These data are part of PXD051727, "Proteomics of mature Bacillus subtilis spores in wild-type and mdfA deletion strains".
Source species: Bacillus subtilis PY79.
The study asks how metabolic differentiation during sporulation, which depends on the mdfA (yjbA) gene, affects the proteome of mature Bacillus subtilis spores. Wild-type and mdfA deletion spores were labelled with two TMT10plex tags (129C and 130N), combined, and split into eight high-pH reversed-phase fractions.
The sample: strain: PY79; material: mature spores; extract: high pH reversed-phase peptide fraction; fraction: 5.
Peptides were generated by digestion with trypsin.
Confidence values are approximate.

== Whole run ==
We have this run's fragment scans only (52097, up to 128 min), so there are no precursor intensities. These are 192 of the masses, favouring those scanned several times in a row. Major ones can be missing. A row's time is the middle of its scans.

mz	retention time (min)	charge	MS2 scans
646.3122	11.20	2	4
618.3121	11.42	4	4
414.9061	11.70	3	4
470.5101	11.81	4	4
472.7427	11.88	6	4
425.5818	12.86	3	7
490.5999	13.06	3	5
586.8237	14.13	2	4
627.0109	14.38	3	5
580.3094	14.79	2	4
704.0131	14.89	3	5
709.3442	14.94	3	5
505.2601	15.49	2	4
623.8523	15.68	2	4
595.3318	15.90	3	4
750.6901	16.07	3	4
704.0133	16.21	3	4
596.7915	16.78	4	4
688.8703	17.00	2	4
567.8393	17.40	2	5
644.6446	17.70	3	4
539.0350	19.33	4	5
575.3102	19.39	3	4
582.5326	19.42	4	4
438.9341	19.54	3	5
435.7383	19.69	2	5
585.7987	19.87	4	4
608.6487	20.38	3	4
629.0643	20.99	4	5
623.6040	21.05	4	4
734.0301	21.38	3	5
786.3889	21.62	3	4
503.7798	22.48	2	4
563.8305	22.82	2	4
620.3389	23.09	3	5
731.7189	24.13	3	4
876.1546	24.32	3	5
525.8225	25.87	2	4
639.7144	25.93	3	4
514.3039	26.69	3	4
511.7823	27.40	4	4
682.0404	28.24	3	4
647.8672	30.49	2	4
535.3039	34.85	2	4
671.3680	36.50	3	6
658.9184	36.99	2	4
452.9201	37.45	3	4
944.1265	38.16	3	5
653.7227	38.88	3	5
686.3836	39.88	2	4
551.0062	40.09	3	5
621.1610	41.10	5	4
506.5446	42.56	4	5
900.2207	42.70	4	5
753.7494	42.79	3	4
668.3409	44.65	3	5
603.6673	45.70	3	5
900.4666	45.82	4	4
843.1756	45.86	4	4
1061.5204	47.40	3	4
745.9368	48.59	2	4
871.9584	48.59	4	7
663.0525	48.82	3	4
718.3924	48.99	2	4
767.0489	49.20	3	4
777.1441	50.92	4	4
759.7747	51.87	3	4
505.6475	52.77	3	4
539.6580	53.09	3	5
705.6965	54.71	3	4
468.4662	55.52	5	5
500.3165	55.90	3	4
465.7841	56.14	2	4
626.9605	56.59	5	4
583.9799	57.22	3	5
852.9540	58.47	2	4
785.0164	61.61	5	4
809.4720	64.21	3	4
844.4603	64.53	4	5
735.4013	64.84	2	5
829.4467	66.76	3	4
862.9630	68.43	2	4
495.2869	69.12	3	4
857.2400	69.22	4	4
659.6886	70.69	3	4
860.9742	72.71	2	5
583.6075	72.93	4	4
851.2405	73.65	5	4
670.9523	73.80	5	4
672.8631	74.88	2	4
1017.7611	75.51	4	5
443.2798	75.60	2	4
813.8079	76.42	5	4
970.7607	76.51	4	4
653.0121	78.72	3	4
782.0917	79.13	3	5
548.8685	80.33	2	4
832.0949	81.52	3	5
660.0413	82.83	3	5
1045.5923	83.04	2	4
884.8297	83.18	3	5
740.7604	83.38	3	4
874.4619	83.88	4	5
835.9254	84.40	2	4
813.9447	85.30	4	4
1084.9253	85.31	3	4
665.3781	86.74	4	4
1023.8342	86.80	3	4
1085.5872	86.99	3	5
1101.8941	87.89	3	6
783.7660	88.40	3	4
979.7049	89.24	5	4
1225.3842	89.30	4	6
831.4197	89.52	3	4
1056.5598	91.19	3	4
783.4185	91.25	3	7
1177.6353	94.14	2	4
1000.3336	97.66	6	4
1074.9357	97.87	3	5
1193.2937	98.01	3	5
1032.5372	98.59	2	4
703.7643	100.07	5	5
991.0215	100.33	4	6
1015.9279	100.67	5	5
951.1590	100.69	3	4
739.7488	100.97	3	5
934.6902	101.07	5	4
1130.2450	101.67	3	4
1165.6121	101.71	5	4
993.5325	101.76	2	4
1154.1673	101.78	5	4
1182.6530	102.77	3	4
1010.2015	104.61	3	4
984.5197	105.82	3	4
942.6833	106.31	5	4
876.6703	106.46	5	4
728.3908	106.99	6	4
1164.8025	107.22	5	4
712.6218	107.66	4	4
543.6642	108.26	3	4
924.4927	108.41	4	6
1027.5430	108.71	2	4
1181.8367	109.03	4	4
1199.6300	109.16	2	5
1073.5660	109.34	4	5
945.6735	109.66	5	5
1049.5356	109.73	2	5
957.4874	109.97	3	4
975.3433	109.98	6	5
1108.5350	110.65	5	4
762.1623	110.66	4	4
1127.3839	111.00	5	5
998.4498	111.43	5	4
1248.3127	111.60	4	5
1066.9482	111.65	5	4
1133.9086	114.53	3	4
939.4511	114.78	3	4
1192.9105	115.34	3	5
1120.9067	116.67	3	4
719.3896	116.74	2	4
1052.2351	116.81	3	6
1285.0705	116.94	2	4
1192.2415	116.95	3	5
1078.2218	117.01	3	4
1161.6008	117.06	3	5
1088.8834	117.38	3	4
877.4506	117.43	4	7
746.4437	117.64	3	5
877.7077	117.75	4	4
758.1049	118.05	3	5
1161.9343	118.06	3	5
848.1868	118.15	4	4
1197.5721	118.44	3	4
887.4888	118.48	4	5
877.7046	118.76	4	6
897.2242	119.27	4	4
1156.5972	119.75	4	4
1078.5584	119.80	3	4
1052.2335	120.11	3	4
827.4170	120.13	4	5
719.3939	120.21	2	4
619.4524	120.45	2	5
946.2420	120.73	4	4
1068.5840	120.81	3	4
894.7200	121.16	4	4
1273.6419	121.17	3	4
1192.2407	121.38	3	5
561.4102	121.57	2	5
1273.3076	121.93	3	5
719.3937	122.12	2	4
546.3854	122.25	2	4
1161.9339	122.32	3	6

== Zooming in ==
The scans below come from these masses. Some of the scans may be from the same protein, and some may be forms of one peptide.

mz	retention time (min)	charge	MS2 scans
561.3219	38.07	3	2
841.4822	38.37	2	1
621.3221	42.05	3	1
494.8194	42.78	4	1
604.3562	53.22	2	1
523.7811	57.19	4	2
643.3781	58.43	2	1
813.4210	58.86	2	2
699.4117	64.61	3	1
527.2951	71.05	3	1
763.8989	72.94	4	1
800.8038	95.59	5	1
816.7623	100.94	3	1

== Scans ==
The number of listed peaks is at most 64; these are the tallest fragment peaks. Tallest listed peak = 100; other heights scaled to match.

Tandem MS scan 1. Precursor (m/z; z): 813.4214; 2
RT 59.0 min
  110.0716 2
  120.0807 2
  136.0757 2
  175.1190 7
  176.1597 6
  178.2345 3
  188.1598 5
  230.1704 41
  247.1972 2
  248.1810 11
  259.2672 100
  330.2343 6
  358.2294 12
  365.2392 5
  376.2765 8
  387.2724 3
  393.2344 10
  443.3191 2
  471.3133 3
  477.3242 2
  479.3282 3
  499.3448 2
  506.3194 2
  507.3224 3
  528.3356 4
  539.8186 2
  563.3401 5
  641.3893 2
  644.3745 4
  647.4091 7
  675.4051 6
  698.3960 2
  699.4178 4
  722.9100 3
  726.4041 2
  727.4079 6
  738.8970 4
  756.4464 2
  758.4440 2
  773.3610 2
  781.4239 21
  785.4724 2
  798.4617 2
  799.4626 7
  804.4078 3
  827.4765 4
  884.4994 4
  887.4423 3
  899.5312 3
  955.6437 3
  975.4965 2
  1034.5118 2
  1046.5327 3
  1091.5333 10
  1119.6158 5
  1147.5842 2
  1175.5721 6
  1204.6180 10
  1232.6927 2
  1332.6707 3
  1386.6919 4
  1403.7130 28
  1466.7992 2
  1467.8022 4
Ion assignments: [(175.1190, "y1"), (387.2724, "y3"), (644.3745, "y6"), (804.4078, "y7"), (358.2294, "b1"), (471.3133, "b2"), (528.3356, "b3"), (675.4051, "b4"), (887.4423, "y8-CH4SO"), (1034.5118, "y9-CH4SO"), (1091.5333, "y10-CH4SO"), (1204.6180, "y11-CH4SO"), (758.4440, "b5-CH4SO"), (975.4965, "b7-CH4SO"), (1046.5327, "b8-CH4SO"), (1175.5721, "b9-CH4SO"), (330.2343, "a1"), (443.3191, "a2"), (647.4091, "a4"), (781.4239, "precursor-CH4SO 2+"), (120.0807, "immonium F"), (230.1704, "cleaved tag")]
Top candidate: (tmt)-QLGFM(ox)C(cam)GAELVR
Confidence in the match: good

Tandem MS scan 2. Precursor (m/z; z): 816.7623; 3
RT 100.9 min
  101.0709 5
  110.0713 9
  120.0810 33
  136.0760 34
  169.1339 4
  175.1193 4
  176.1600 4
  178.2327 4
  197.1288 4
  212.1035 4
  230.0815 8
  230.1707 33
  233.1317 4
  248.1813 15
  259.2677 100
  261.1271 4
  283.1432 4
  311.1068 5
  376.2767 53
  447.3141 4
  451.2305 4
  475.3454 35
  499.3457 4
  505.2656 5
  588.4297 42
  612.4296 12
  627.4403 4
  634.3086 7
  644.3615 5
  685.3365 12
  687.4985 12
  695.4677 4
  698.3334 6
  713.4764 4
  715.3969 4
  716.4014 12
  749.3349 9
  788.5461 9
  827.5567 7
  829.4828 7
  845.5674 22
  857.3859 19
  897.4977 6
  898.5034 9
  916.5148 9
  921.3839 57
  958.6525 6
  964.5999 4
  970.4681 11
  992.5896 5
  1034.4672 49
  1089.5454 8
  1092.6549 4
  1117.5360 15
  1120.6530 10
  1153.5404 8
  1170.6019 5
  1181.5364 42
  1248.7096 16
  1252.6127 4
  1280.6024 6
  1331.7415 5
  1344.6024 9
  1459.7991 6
Ion assignments: [(376.2767, "y1"), (475.3454, "y2"), (588.4297, "y3"), (687.4985, "y4"), (788.5461, "y5"), (845.5674, "y6"), (958.6525, "y7"), (505.2656, "b3"), (634.3086, "b4"), (827.5567, "y6-H2O"), (120.0810, "immonium F"), (136.0760, "immonium Y"), (230.1707, "cleaved tag")]
Top candidate: (tmt)-AGM(ox)ENGDLFYM(ox)LGTVLVK(tmt)
Confidence in the match: good

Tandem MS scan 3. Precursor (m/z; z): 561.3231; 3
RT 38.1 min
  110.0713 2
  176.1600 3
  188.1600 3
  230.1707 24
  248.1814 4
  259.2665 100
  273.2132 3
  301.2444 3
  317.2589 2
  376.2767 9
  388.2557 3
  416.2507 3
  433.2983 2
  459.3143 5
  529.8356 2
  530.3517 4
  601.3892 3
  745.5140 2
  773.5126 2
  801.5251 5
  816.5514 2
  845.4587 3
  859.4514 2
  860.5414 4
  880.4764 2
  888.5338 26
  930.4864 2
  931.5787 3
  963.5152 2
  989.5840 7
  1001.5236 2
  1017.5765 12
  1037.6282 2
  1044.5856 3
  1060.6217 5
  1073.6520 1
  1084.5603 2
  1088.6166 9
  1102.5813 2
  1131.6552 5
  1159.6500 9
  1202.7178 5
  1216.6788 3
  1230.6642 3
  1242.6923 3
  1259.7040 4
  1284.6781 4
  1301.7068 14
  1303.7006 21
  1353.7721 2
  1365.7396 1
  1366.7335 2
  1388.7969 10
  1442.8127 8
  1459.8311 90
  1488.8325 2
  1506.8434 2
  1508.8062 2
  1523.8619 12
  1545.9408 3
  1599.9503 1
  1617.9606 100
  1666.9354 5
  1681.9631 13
Ion assignments: [(376.2767, "y1"), (416.2507, "b1"), (773.5126, "b2"), (888.5338, "b3"), (1017.5765, "b4"), (1088.6166, "b5"), (1159.6500, "b6"), (459.3143, "y2-CH4SO"), (530.3517, "y3-CH4SO"), (601.3892, "y4-CH4SO"), (845.4587, "y6-CH4SO"), (1202.7178, "y7-CH4SO"), (1242.6923, "b7-CH4SO"), (388.2557, "a1"), (745.5140, "a2"), (860.5414, "a3"), (989.5840, "a4"), (1060.6217, "a5"), (1131.6552, "a6"), (1681.9631, "precursor"), (230.1707, "cleaved tag")]
Top candidate: (tmt)-WK(tmt)DEAAM(ox)K(tmt)
Confidence in the match: good

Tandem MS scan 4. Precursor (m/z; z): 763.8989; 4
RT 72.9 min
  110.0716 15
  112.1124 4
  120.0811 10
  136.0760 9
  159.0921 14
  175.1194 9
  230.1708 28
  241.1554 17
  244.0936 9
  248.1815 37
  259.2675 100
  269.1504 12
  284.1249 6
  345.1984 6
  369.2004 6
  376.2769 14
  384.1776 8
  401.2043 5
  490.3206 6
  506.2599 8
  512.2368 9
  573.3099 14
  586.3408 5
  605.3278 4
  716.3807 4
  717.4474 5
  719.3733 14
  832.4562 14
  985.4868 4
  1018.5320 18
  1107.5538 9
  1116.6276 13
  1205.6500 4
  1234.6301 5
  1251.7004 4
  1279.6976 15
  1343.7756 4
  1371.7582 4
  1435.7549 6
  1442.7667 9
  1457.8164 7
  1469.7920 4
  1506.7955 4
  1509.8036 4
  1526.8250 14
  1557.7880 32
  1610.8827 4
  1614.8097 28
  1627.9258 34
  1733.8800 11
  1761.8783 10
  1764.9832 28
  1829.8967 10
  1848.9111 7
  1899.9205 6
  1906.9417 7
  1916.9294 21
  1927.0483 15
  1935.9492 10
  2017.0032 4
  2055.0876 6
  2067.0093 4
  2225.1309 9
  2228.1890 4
Ion assignments: [(175.1194, "y1"), (369.2004, "y3"), (506.2599, "y4"), (605.3278, "y5"), (719.3733, "y6"), (832.4562, "y7"), (1018.5320, "y8"), (345.1984, "b1"), (573.3099, "b3"), (1116.6276, "b6"), (1279.6976, "b7"), (1442.7667, "b8"), (1557.7880, "b9"), (1614.8097, "b10"), (1761.8783, "b11"), (1848.9111, "b12"), (1935.9492, "b13"), (2017.0032, "b14-H2O"), (1251.7004, "a7"), (1733.8800, "a11"), (110.0716, "immonium H"), (120.0811, "immonium F"), (136.0760, "immonium Y"), (159.0921, "immonium W"), (230.1708, "cleaved tag")]
Top candidate: (tmt)-DIN(deam)GK(tmt)EYYDGFSSVWLNVHGHR
Confidence in the match: good

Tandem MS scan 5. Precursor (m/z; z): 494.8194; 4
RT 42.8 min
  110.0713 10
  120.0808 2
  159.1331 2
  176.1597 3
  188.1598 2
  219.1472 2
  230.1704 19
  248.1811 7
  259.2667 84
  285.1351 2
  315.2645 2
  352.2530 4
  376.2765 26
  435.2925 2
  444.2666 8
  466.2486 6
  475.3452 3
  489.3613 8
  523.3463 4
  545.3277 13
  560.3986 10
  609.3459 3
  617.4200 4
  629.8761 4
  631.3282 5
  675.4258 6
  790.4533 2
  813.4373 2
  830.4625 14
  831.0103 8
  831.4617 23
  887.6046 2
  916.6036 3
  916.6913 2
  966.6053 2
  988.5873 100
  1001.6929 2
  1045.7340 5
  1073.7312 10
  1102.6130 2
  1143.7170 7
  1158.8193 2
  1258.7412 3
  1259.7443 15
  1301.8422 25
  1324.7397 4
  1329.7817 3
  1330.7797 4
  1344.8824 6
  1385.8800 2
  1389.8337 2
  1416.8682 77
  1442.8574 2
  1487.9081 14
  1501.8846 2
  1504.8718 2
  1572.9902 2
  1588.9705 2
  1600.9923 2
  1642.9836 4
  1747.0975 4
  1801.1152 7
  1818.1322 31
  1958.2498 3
Ion assignments: [(376.2765, "y1"), (489.3613, "y2"), (560.3986, "y3"), (675.4258, "y4"), (790.4533, "y5"), (1389.8337, "y8"), (1073.7312, "b3"), (1301.8422, "b5"), (1416.8682, "b6"), (1487.9081, "b7"), (1600.9923, "b8"), (916.6913, "a2"), (1045.7340, "a3"), (1572.9902, "a8"), (230.1704, "cleaved tag")]
Top candidate: (tmt)-K(tmt)K(tmt)ELDDAIK(tmt)
Confidence in the match: firm

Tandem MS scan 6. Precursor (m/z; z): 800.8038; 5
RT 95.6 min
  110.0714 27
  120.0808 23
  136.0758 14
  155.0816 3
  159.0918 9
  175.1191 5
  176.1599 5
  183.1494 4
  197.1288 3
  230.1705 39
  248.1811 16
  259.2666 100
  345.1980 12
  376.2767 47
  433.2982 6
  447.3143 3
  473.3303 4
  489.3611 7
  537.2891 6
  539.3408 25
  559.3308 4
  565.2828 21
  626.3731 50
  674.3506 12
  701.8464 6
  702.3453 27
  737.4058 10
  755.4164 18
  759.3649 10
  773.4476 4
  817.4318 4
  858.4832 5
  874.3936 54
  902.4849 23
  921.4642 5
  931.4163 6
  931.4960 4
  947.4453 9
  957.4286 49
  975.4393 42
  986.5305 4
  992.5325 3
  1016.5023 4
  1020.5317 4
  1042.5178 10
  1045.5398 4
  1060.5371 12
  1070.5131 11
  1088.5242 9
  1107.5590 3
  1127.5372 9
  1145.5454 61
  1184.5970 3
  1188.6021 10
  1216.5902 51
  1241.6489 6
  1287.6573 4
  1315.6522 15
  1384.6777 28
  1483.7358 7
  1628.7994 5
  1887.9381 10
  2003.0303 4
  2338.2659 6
Ion assignments: [(376.2767, "y1"), (539.3408, "y2"), (626.3731, "y3"), (755.4164, "y4"), (902.4849, "y5"), (345.1980, "b1"), (565.2828, "b3"), (702.3453, "b4"), (759.3649, "b5"), (874.3936, "b6"), (975.4393, "b7"), (1088.5242, "b8"), (1145.5454, "b9"), (1216.5902, "b10"), (1315.6522, "b11"), (701.8464, "b12 2+"), (1887.9381, "b17"), (737.4058, "y4-H2O"), (1241.6489, "y8-H2O"), (957.4286, "b7-H2O"), (1070.5131, "b8-H2O"), (1127.5372, "b9-H2O"), (1384.6777, "b12-H2O"), (1483.7358, "b13-H2O"), (537.2891, "a3"), (674.3506, "a4"), (947.4453, "a7"), (1287.6573, "a11"), (155.0816, "int(GP)"), (110.0714, "immonium H"), (120.0808, "immonium F"), (136.0758, "immonium Y"), (230.1705, "cleaved tag")]
Top candidate: (tmt)-N(deam)GYHGDTIGAVSVGSIELFHHVYGPLM(ox)FESYK(tmt)
Confidence in the match: good

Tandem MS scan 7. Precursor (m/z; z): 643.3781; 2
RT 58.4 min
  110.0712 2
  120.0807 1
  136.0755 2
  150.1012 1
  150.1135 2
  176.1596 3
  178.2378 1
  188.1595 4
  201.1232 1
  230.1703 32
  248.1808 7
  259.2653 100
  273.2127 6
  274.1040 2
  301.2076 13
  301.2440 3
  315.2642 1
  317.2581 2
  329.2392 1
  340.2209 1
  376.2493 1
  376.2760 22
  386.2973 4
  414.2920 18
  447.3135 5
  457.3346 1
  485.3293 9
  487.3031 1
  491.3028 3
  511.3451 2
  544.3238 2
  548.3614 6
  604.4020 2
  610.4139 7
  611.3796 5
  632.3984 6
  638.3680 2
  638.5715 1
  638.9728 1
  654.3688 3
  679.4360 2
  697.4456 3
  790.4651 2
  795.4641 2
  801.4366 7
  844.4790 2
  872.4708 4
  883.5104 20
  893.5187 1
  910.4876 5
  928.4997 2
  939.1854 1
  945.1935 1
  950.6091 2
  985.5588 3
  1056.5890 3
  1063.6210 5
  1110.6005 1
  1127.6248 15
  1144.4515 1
Ion assignments: [(376.2760, "y1"), (491.3028, "y2"), (654.3688, "y3"), (801.4366, "y4"), (872.4708, "y5"), (985.5588, "y6"), (301.2076, "b1"), (414.2920, "b2"), (485.3293, "b3"), (632.3984, "b4"), (795.4641, "b5"), (910.4876, "b6"), (273.2127, "a1"), (386.2973, "a2"), (457.3346, "a3"), (604.4020, "a4"), (120.0807, "immonium F"), (136.0755, "immonium Y"), (230.1703, "cleaved tag")]
Top candidate: (tmt)-ALAFYDK(tmt)
Confidence in the match: good

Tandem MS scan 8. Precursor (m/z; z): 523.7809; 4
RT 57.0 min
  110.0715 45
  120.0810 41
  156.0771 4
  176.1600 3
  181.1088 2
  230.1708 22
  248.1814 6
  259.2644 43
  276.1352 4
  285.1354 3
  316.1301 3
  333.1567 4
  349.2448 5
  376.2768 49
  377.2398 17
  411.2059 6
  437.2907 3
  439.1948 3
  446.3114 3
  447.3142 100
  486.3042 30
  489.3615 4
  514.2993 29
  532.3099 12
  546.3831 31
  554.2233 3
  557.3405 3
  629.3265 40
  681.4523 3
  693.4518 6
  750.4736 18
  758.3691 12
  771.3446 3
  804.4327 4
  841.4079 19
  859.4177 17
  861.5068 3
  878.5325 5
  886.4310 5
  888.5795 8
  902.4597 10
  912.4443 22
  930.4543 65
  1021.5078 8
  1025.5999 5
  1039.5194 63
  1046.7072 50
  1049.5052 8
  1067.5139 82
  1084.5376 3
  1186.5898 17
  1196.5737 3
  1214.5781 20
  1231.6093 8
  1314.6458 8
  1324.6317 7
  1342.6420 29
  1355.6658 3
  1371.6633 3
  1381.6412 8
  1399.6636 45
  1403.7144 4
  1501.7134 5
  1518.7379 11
Ion assignments: [(376.2768, "y1"), (447.3142, "y2"), (546.3831, "y3"), (693.4518, "y4"), (750.4736, "y5"), (878.5325, "y6"), (1025.5999, "y7"), (377.2398, "b1"), (514.2993, "b2"), (629.3265, "b3"), (758.3691, "b4"), (859.4177, "b5"), (930.4543, "b6"), (1067.5139, "b7"), (1214.5781, "b8"), (1342.6420, "b9"), (1399.6636, "b10"), (861.5068, "y6-NH3"), (841.4079, "b5-H2O"), (912.4443, "b6-H2O"), (1049.5052, "b7-H2O"), (1196.5737, "b8-H2O"), (1324.6317, "b9-H2O"), (1381.6412, "b10-H2O"), (349.2448, "a1"), (486.3042, "a2"), (902.4597, "a6"), (1039.5194, "a7"), (1186.5898, "a8"), (1314.6458, "a9"), (1371.6633, "a10"), (276.1352, "int(FQ)"), (285.1354, "int(HF)"), (333.1567, "int(FQG)"), (439.1948, "int(ETAH)"), (110.0715, "immonium H"), (120.0810, "immonium F"), (230.1708, "cleaved tag")]
Top candidate: (tmt)-FHN(deam)ETAHFQGFVAK(tmt)
Confidence in the match: firm

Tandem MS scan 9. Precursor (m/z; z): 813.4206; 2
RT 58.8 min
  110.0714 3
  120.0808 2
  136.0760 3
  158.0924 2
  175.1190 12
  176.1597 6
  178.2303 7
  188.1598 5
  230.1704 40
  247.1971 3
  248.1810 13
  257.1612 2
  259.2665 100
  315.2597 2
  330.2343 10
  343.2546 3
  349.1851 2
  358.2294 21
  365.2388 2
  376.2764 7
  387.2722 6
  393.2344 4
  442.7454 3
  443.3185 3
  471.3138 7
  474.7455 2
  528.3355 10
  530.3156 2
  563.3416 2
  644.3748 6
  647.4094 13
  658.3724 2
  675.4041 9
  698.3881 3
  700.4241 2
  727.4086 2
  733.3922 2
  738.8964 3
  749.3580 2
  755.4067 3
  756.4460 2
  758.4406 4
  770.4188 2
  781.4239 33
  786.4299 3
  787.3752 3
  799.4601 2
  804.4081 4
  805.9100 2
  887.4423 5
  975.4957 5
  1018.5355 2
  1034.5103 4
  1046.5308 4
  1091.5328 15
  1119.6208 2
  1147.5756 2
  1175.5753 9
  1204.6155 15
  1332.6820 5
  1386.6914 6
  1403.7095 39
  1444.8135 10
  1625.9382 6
The same precursor as scan 1 and at about the same time. The peaks in common include that scan's b1, b2, b3, b4, y1, y3, y6 and y7.
Ion assignments: [(175.1190, "y1"), (387.2722, "y3"), (644.3748, "y6"), (804.4081, "y7"), (358.2294, "b1"), (471.3138, "b2"), (528.3355, "b3"), (675.4041, "b4"), (158.0924, "y1-NH3"), (257.1612, "y2-NH3"), (787.3752, "y7-NH3"), (887.4423, "y8-CH4SO"), (1034.5103, "y9-CH4SO"), (1091.5328, "y10-CH4SO"), (1204.6155, "y11-CH4SO"), (658.3724, "b4-NH3"), (758.4406, "b5-CH4SO"), (975.4957, "b7-CH4SO"), (1046.5308, "b8-CH4SO"), (1175.5753, "b9-CH4SO"), (330.2343, "a1"), (443.3185, "a2"), (647.4094, "a4"), (781.4239, "precursor-CH4SO 2+"), (120.0808, "immonium F"), (230.1704, "cleaved tag")]
Top candidate: (tmt)-QLGFM(ox)C(cam)GAELVR
Confidence in the match: firm

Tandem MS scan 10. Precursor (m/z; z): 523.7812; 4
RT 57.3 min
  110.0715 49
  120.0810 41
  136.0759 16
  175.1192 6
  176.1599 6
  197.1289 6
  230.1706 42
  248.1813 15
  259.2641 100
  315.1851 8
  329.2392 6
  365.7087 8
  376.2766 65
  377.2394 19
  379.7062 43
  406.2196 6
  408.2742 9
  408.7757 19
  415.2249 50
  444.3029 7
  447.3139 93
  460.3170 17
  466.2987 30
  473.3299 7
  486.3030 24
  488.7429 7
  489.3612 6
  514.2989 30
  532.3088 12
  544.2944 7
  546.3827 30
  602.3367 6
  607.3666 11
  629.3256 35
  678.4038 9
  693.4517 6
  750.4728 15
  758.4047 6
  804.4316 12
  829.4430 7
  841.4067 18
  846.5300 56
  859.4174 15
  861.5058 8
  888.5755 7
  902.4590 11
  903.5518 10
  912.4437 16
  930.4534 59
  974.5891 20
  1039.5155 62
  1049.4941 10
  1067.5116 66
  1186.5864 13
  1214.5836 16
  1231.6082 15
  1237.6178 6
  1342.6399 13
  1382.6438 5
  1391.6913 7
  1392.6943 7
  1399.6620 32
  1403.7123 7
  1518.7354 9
The same precursor as scan 8 and at about the same time. Shared peaks include scan 8's b8, b9, b10, y1, y2, y3, y4 and y5.
Ion assignments: [(376.2766, "y1"), (447.3139, "y2"), (546.3827, "y3"), (693.4517, "y4"), (750.4728, "y5"), (377.2394, "b1"), (514.2989, "b2"), (629.3256, "b3"), (859.4174, "b5"), (930.4534, "b6"), (1067.5116, "b7"), (1214.5836, "b8"), (1342.6399, "b9"), (1399.6620, "b10"), (861.5058, "y6-NH3"), (841.4067, "b5-H2O"), (912.4437, "b6-H2O"), (1049.4941, "b7-H2O"), (1382.6438, "b10-NH3"), (486.3030, "a2"), (902.4590, "a6"), (1039.5155, "a7"), (1186.5864, "a8"), (110.0715, "immonium H"), (120.0810, "immonium F"), (230.1706, "cleaved tag")]
Top candidate: (tmt)-FHN(deam)ETAHFQGFVAK(tmt)
Confidence in the match: firm

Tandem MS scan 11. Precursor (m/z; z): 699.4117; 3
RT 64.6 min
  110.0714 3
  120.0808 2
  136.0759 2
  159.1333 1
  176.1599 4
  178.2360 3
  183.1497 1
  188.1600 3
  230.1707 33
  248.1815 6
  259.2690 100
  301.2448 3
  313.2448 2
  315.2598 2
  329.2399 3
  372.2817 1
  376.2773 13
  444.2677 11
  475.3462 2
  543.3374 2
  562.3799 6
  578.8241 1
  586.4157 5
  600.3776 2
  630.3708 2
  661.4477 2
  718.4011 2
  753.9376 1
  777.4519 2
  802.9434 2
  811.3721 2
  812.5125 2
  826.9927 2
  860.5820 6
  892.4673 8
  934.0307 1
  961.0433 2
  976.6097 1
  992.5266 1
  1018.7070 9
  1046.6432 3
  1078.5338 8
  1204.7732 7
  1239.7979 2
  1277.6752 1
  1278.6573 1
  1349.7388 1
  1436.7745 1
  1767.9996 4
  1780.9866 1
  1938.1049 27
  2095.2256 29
Ion assignments: [(376.2773, "y1"), (475.3462, "y2"), (562.3799, "y3"), (661.4477, "y4"), (1018.7070, "y5"), (1204.7732, "y7"), (777.4519, "y10 2+"), (826.9927, "y11 2+"), (1767.9996, "y12"), (329.2399, "b1"), (444.2677, "b2"), (543.3374, "b3"), (630.3708, "b4"), (892.4673, "b6"), (1078.5338, "b8"), (718.4011, "b9 2+"), (802.9434, "b11-NH3 2+"), (301.2448, "a1"), (120.0808, "immonium F"), (230.1707, "cleaved tag")]
Top candidate: (tmt)-VDVSFDADK(tmt)VSVK(tmt)
Confidence in the match: firm

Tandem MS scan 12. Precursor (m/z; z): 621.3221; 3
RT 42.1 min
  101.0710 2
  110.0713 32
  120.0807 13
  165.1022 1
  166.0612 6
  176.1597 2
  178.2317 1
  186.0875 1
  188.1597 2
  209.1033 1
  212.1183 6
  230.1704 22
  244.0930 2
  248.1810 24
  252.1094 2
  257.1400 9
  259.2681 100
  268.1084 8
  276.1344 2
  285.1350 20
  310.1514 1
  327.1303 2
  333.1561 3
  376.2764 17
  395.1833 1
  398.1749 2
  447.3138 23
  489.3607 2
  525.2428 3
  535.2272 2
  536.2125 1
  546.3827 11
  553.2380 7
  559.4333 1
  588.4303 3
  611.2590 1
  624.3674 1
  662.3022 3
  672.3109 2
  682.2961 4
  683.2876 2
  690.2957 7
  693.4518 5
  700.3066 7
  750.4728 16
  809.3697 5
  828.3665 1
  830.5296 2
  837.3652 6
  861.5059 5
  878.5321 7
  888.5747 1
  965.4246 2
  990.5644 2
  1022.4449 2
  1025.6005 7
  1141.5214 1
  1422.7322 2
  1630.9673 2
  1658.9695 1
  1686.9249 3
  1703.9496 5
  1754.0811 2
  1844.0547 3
Compared with scan 8, the neutral mass is about 230.15 Da lighter. Shared peaks include that scan's y1, y2, y3, y4, y5, y6 and y7. Moved by the same mass: scan 8's b6 to 700.3066, b7 to 837.3652.
Ion assignments: [(376.2764, "y1"), (447.3138, "y2"), (546.3827, "y3"), (693.4518, "y4"), (750.4728, "y5"), (878.5321, "y6"), (1025.6005, "y7"), (285.1350, "b2"), (700.3066, "b6"), (837.3652, "b7"), (861.5059, "y6-NH3"), (611.2590, "b5-H2O"), (682.2961, "b6-H2O"), (257.1400, "a2"), (672.3109, "a6"), (809.3697, "a7"), (186.0875, "int(QG)"), (209.1033, "int(AH)"), (244.0930, "int(NE)"), (252.1094, "int(HN)"), (276.1344, "int(FQ)"), (310.1514, "int(TAH)"), (333.1561, "int(FQG)"), (101.0710, "immonium Q"), (110.0713, "immonium H"), (120.0807, "immonium F"), (230.1704, "cleaved tag")]
Top candidate: FHNETAHFQGFVAK(tmt)
Confidence in the match: firm

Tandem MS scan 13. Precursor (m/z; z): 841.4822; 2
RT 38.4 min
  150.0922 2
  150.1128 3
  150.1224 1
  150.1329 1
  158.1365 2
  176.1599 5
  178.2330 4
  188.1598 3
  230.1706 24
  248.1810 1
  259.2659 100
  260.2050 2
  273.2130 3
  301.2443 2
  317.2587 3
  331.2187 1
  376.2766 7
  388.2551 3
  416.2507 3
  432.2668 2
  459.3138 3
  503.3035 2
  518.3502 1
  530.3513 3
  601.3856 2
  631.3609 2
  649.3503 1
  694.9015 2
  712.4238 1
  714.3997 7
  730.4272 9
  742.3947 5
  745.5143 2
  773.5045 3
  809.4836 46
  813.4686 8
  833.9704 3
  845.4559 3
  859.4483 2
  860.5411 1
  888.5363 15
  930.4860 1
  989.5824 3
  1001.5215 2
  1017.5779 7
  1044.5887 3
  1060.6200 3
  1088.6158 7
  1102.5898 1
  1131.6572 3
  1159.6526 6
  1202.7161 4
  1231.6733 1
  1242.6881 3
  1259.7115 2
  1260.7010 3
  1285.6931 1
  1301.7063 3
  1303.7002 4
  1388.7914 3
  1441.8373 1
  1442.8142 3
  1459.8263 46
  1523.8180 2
The same neutral mass as scan 3, at another charge and at about the same time. Shared peaks include scan 3's b1, b2, b3, b4, b5, b6 and y1.
Ion assignments: [(376.2766, "y1"), (416.2507, "b1"), (773.5045, "b2"), (888.5363, "b3"), (1017.5779, "b4"), (1088.6158, "b5"), (1159.6526, "b6"), (459.3138, "y2-CH4SO"), (530.3513, "y3-CH4SO"), (601.3856, "y4-CH4SO"), (730.4272, "y5-CH4SO"), (845.4559, "y6-CH4SO"), (1202.7161, "y7-CH4SO"), (1242.6881, "b7-CH4SO"), (388.2551, "a1"), (745.5143, "a2"), (860.5411, "a3"), (989.5824, "a4"), (1060.6200, "a5"), (1131.6572, "a6"), (809.4836, "precursor-CH4SO 2+"), (230.1706, "cleaved tag")]
Top candidate: (tmt)-WK(tmt)DEAAM(ox)K(tmt)
Confidence in the match: good

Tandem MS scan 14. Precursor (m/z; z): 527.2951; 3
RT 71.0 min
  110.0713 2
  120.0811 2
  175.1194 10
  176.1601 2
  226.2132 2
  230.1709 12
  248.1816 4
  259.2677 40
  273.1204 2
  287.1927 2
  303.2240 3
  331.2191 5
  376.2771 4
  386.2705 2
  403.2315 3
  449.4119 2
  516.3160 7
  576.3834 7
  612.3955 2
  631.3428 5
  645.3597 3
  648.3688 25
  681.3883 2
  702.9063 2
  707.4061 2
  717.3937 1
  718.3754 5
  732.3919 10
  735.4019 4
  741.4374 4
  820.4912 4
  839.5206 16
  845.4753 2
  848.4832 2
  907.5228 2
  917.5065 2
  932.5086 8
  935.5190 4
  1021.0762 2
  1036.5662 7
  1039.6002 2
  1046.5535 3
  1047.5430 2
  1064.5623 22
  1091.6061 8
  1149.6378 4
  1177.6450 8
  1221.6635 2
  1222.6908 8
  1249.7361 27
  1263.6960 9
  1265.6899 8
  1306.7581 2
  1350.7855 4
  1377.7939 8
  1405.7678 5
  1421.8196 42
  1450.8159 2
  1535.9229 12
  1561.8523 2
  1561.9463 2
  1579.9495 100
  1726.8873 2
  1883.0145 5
Ion assignments: [(175.1194, "y1"), (403.2315, "y3"), (516.3160, "y4"), (645.3597, "y5"), (732.3919, "y6"), (845.4753, "y7"), (932.5086, "y8"), (1047.5430, "y9"), (386.2705, "b1"), (648.3688, "b3"), (735.4019, "b4"), (848.4832, "b5"), (935.5190, "b6"), (1064.5623, "b7"), (1177.6450, "b8"), (1405.7678, "b10"), (273.1204, "y2-NH3"), (631.3428, "b3-NH3"), (717.3937, "b4-H2O"), (718.3754, "b4-NH3"), (917.5065, "b6-H2O"), (1046.5535, "b7-H2O"), (707.4061, "a4"), (820.4912, "a5"), (907.5228, "a6"), (1036.5662, "a7"), (120.0811, "immonium F"), (230.1709, "cleaved tag")]
Top candidate: (tmt)-RFDSLSELLDR
Confidence in the match: firm

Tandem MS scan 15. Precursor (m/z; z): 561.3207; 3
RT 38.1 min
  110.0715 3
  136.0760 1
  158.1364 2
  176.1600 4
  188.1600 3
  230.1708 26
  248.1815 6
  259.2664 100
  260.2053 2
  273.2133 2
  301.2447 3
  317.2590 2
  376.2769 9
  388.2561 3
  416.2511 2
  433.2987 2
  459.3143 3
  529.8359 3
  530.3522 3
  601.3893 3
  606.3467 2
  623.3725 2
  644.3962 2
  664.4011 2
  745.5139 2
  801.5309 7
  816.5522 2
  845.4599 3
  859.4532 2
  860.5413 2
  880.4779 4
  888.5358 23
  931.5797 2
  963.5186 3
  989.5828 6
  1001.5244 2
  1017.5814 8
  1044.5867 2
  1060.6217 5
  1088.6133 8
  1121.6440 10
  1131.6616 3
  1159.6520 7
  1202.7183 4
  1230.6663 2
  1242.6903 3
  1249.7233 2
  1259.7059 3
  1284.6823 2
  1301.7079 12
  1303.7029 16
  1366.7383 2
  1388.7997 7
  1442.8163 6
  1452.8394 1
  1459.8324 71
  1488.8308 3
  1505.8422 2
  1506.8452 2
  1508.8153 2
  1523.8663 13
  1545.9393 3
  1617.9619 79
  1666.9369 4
The same precursor as scan 3 and at about the same time. The peaks in common include scan 3's b1, b3, b4, b5, b6 and y1.
Ion assignments: [(376.2769, "y1"), (416.2511, "b1"), (888.5358, "b3"), (1017.5814, "b4"), (1088.6133, "b5"), (1159.6520, "b6"), (459.3143, "y2-CH4SO"), (530.3522, "y3-CH4SO"), (601.3893, "y4-CH4SO"), (845.4599, "y6-CH4SO"), (1202.7183, "y7-CH4SO"), (1242.6903, "b7-CH4SO"), (388.2561, "a1"), (745.5139, "a2"), (860.5413, "a3"), (989.5828, "a4"), (1060.6217, "a5"), (1131.6616, "a6"), (230.1708, "cleaved tag")]
Top candidate: (tmt)-WK(tmt)DEAAM(ox)K(tmt)
Confidence in the match: good

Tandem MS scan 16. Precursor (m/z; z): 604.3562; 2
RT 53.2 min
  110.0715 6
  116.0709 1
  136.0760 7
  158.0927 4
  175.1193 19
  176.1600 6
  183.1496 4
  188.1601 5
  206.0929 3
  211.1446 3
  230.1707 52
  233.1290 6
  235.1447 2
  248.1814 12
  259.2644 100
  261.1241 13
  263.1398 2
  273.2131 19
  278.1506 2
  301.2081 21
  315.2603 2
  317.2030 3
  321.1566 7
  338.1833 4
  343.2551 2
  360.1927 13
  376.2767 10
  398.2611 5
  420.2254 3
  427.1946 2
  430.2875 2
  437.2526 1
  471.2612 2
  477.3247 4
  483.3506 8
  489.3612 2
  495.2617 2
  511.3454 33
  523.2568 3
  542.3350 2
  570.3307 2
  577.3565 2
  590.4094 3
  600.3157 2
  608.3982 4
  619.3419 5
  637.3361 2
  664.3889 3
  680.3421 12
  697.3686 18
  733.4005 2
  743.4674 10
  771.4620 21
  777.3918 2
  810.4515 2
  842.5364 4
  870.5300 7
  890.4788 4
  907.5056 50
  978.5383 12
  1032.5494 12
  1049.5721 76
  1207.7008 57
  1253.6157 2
Ion assignments: [(175.1193, "y1"), (338.1833, "y2"), (437.2526, "y3"), (600.3157, "y4"), (697.3686, "y5"), (810.4515, "y6"), (907.5056, "y7"), (301.2081, "b1"), (398.2611, "b2"), (511.3454, "b3"), (608.3982, "b4"), (771.4620, "b5"), (870.5300, "b6"), (158.0927, "y1-NH3"), (321.1566, "y2-NH3"), (420.2254, "y3-NH3"), (680.3421, "y5-NH3"), (890.4788, "y7-NH3"), (273.2131, "a1"), (483.3506, "a3"), (743.4674, "a5"), (842.5364, "a6"), (1207.7008, "precursor"), (360.1927, "int(PYV)"), (471.2612, "int(PIPY)"), (523.2568, "int(PYVY)"), (570.3307, "int(PIPYV)"), (136.0760, "immonium Y"), (230.1707, "cleaved tag")]
Top candidate: (tmt)-APIPYVYR
Confidence in the match: firm

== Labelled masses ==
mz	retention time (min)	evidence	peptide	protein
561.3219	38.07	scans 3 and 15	(tmt)-WK(tmt)DEAAM(ox)K(tmt)	ycnE
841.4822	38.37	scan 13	(tmt)-WK(tmt)DEAAM(ox)K(tmt)	ycnE
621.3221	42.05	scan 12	FHNETAHFQGFVAK(tmt)	ycnE
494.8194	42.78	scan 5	(tmt)-K(tmt)K(tmt)ELDDAIK(tmt)	bioK
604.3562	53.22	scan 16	(tmt)-APIPYVYR	bioK
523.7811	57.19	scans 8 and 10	(tmt)-FHN(deam)ETAHFQGFVAK(tmt)	ycnE
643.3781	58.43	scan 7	(tmt)-ALAFYDK(tmt)	yrrB
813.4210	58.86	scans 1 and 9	(tmt)-QLGFM(ox)C(cam)GAELVR	bioK
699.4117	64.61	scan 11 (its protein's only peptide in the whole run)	(tmt)-VDVSFDADK(tmt)VSVK(tmt)	copZ (rests on one peptide)
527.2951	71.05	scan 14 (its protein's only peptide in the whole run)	(tmt)-RFDSLSELLDR	rqcH (rests on one peptide)
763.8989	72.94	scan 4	(tmt)-DIN(deam)GK(tmt)EYYDGFSSVWLNVHGHR	bioK
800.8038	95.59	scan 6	(tmt)-N(deam)GYHGDTIGAVSVGSIELFHHVYGPLM(ox)FESYK(tmt)	bioK
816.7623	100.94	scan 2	(tmt)-AGM(ox)ENGDLFYM(ox)LGTVLVK(tmt)	yrrB

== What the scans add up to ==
- Scans 1, 4, 5, 6, 9 and 16: 5 peptides of L-Lysine--8-amino-7-oxononanoate transaminase (bioK, P53555). These scans cover residues 40-70, 144-183 and 369-380 of its 448 residues.
- Scans 2 and 7: 2 peptides of TPR repeat-containing protein YrrB (yrrB, O34452). These scans cover residues 43-49 and 87-104 of its 206 residues.
- Scans 3, 8, 10, 12, 13 and 15: 2 peptides of Putative monooxygenase YcnE (ycnE, P94425). These scans cover residues 56-77 of its 95 residues.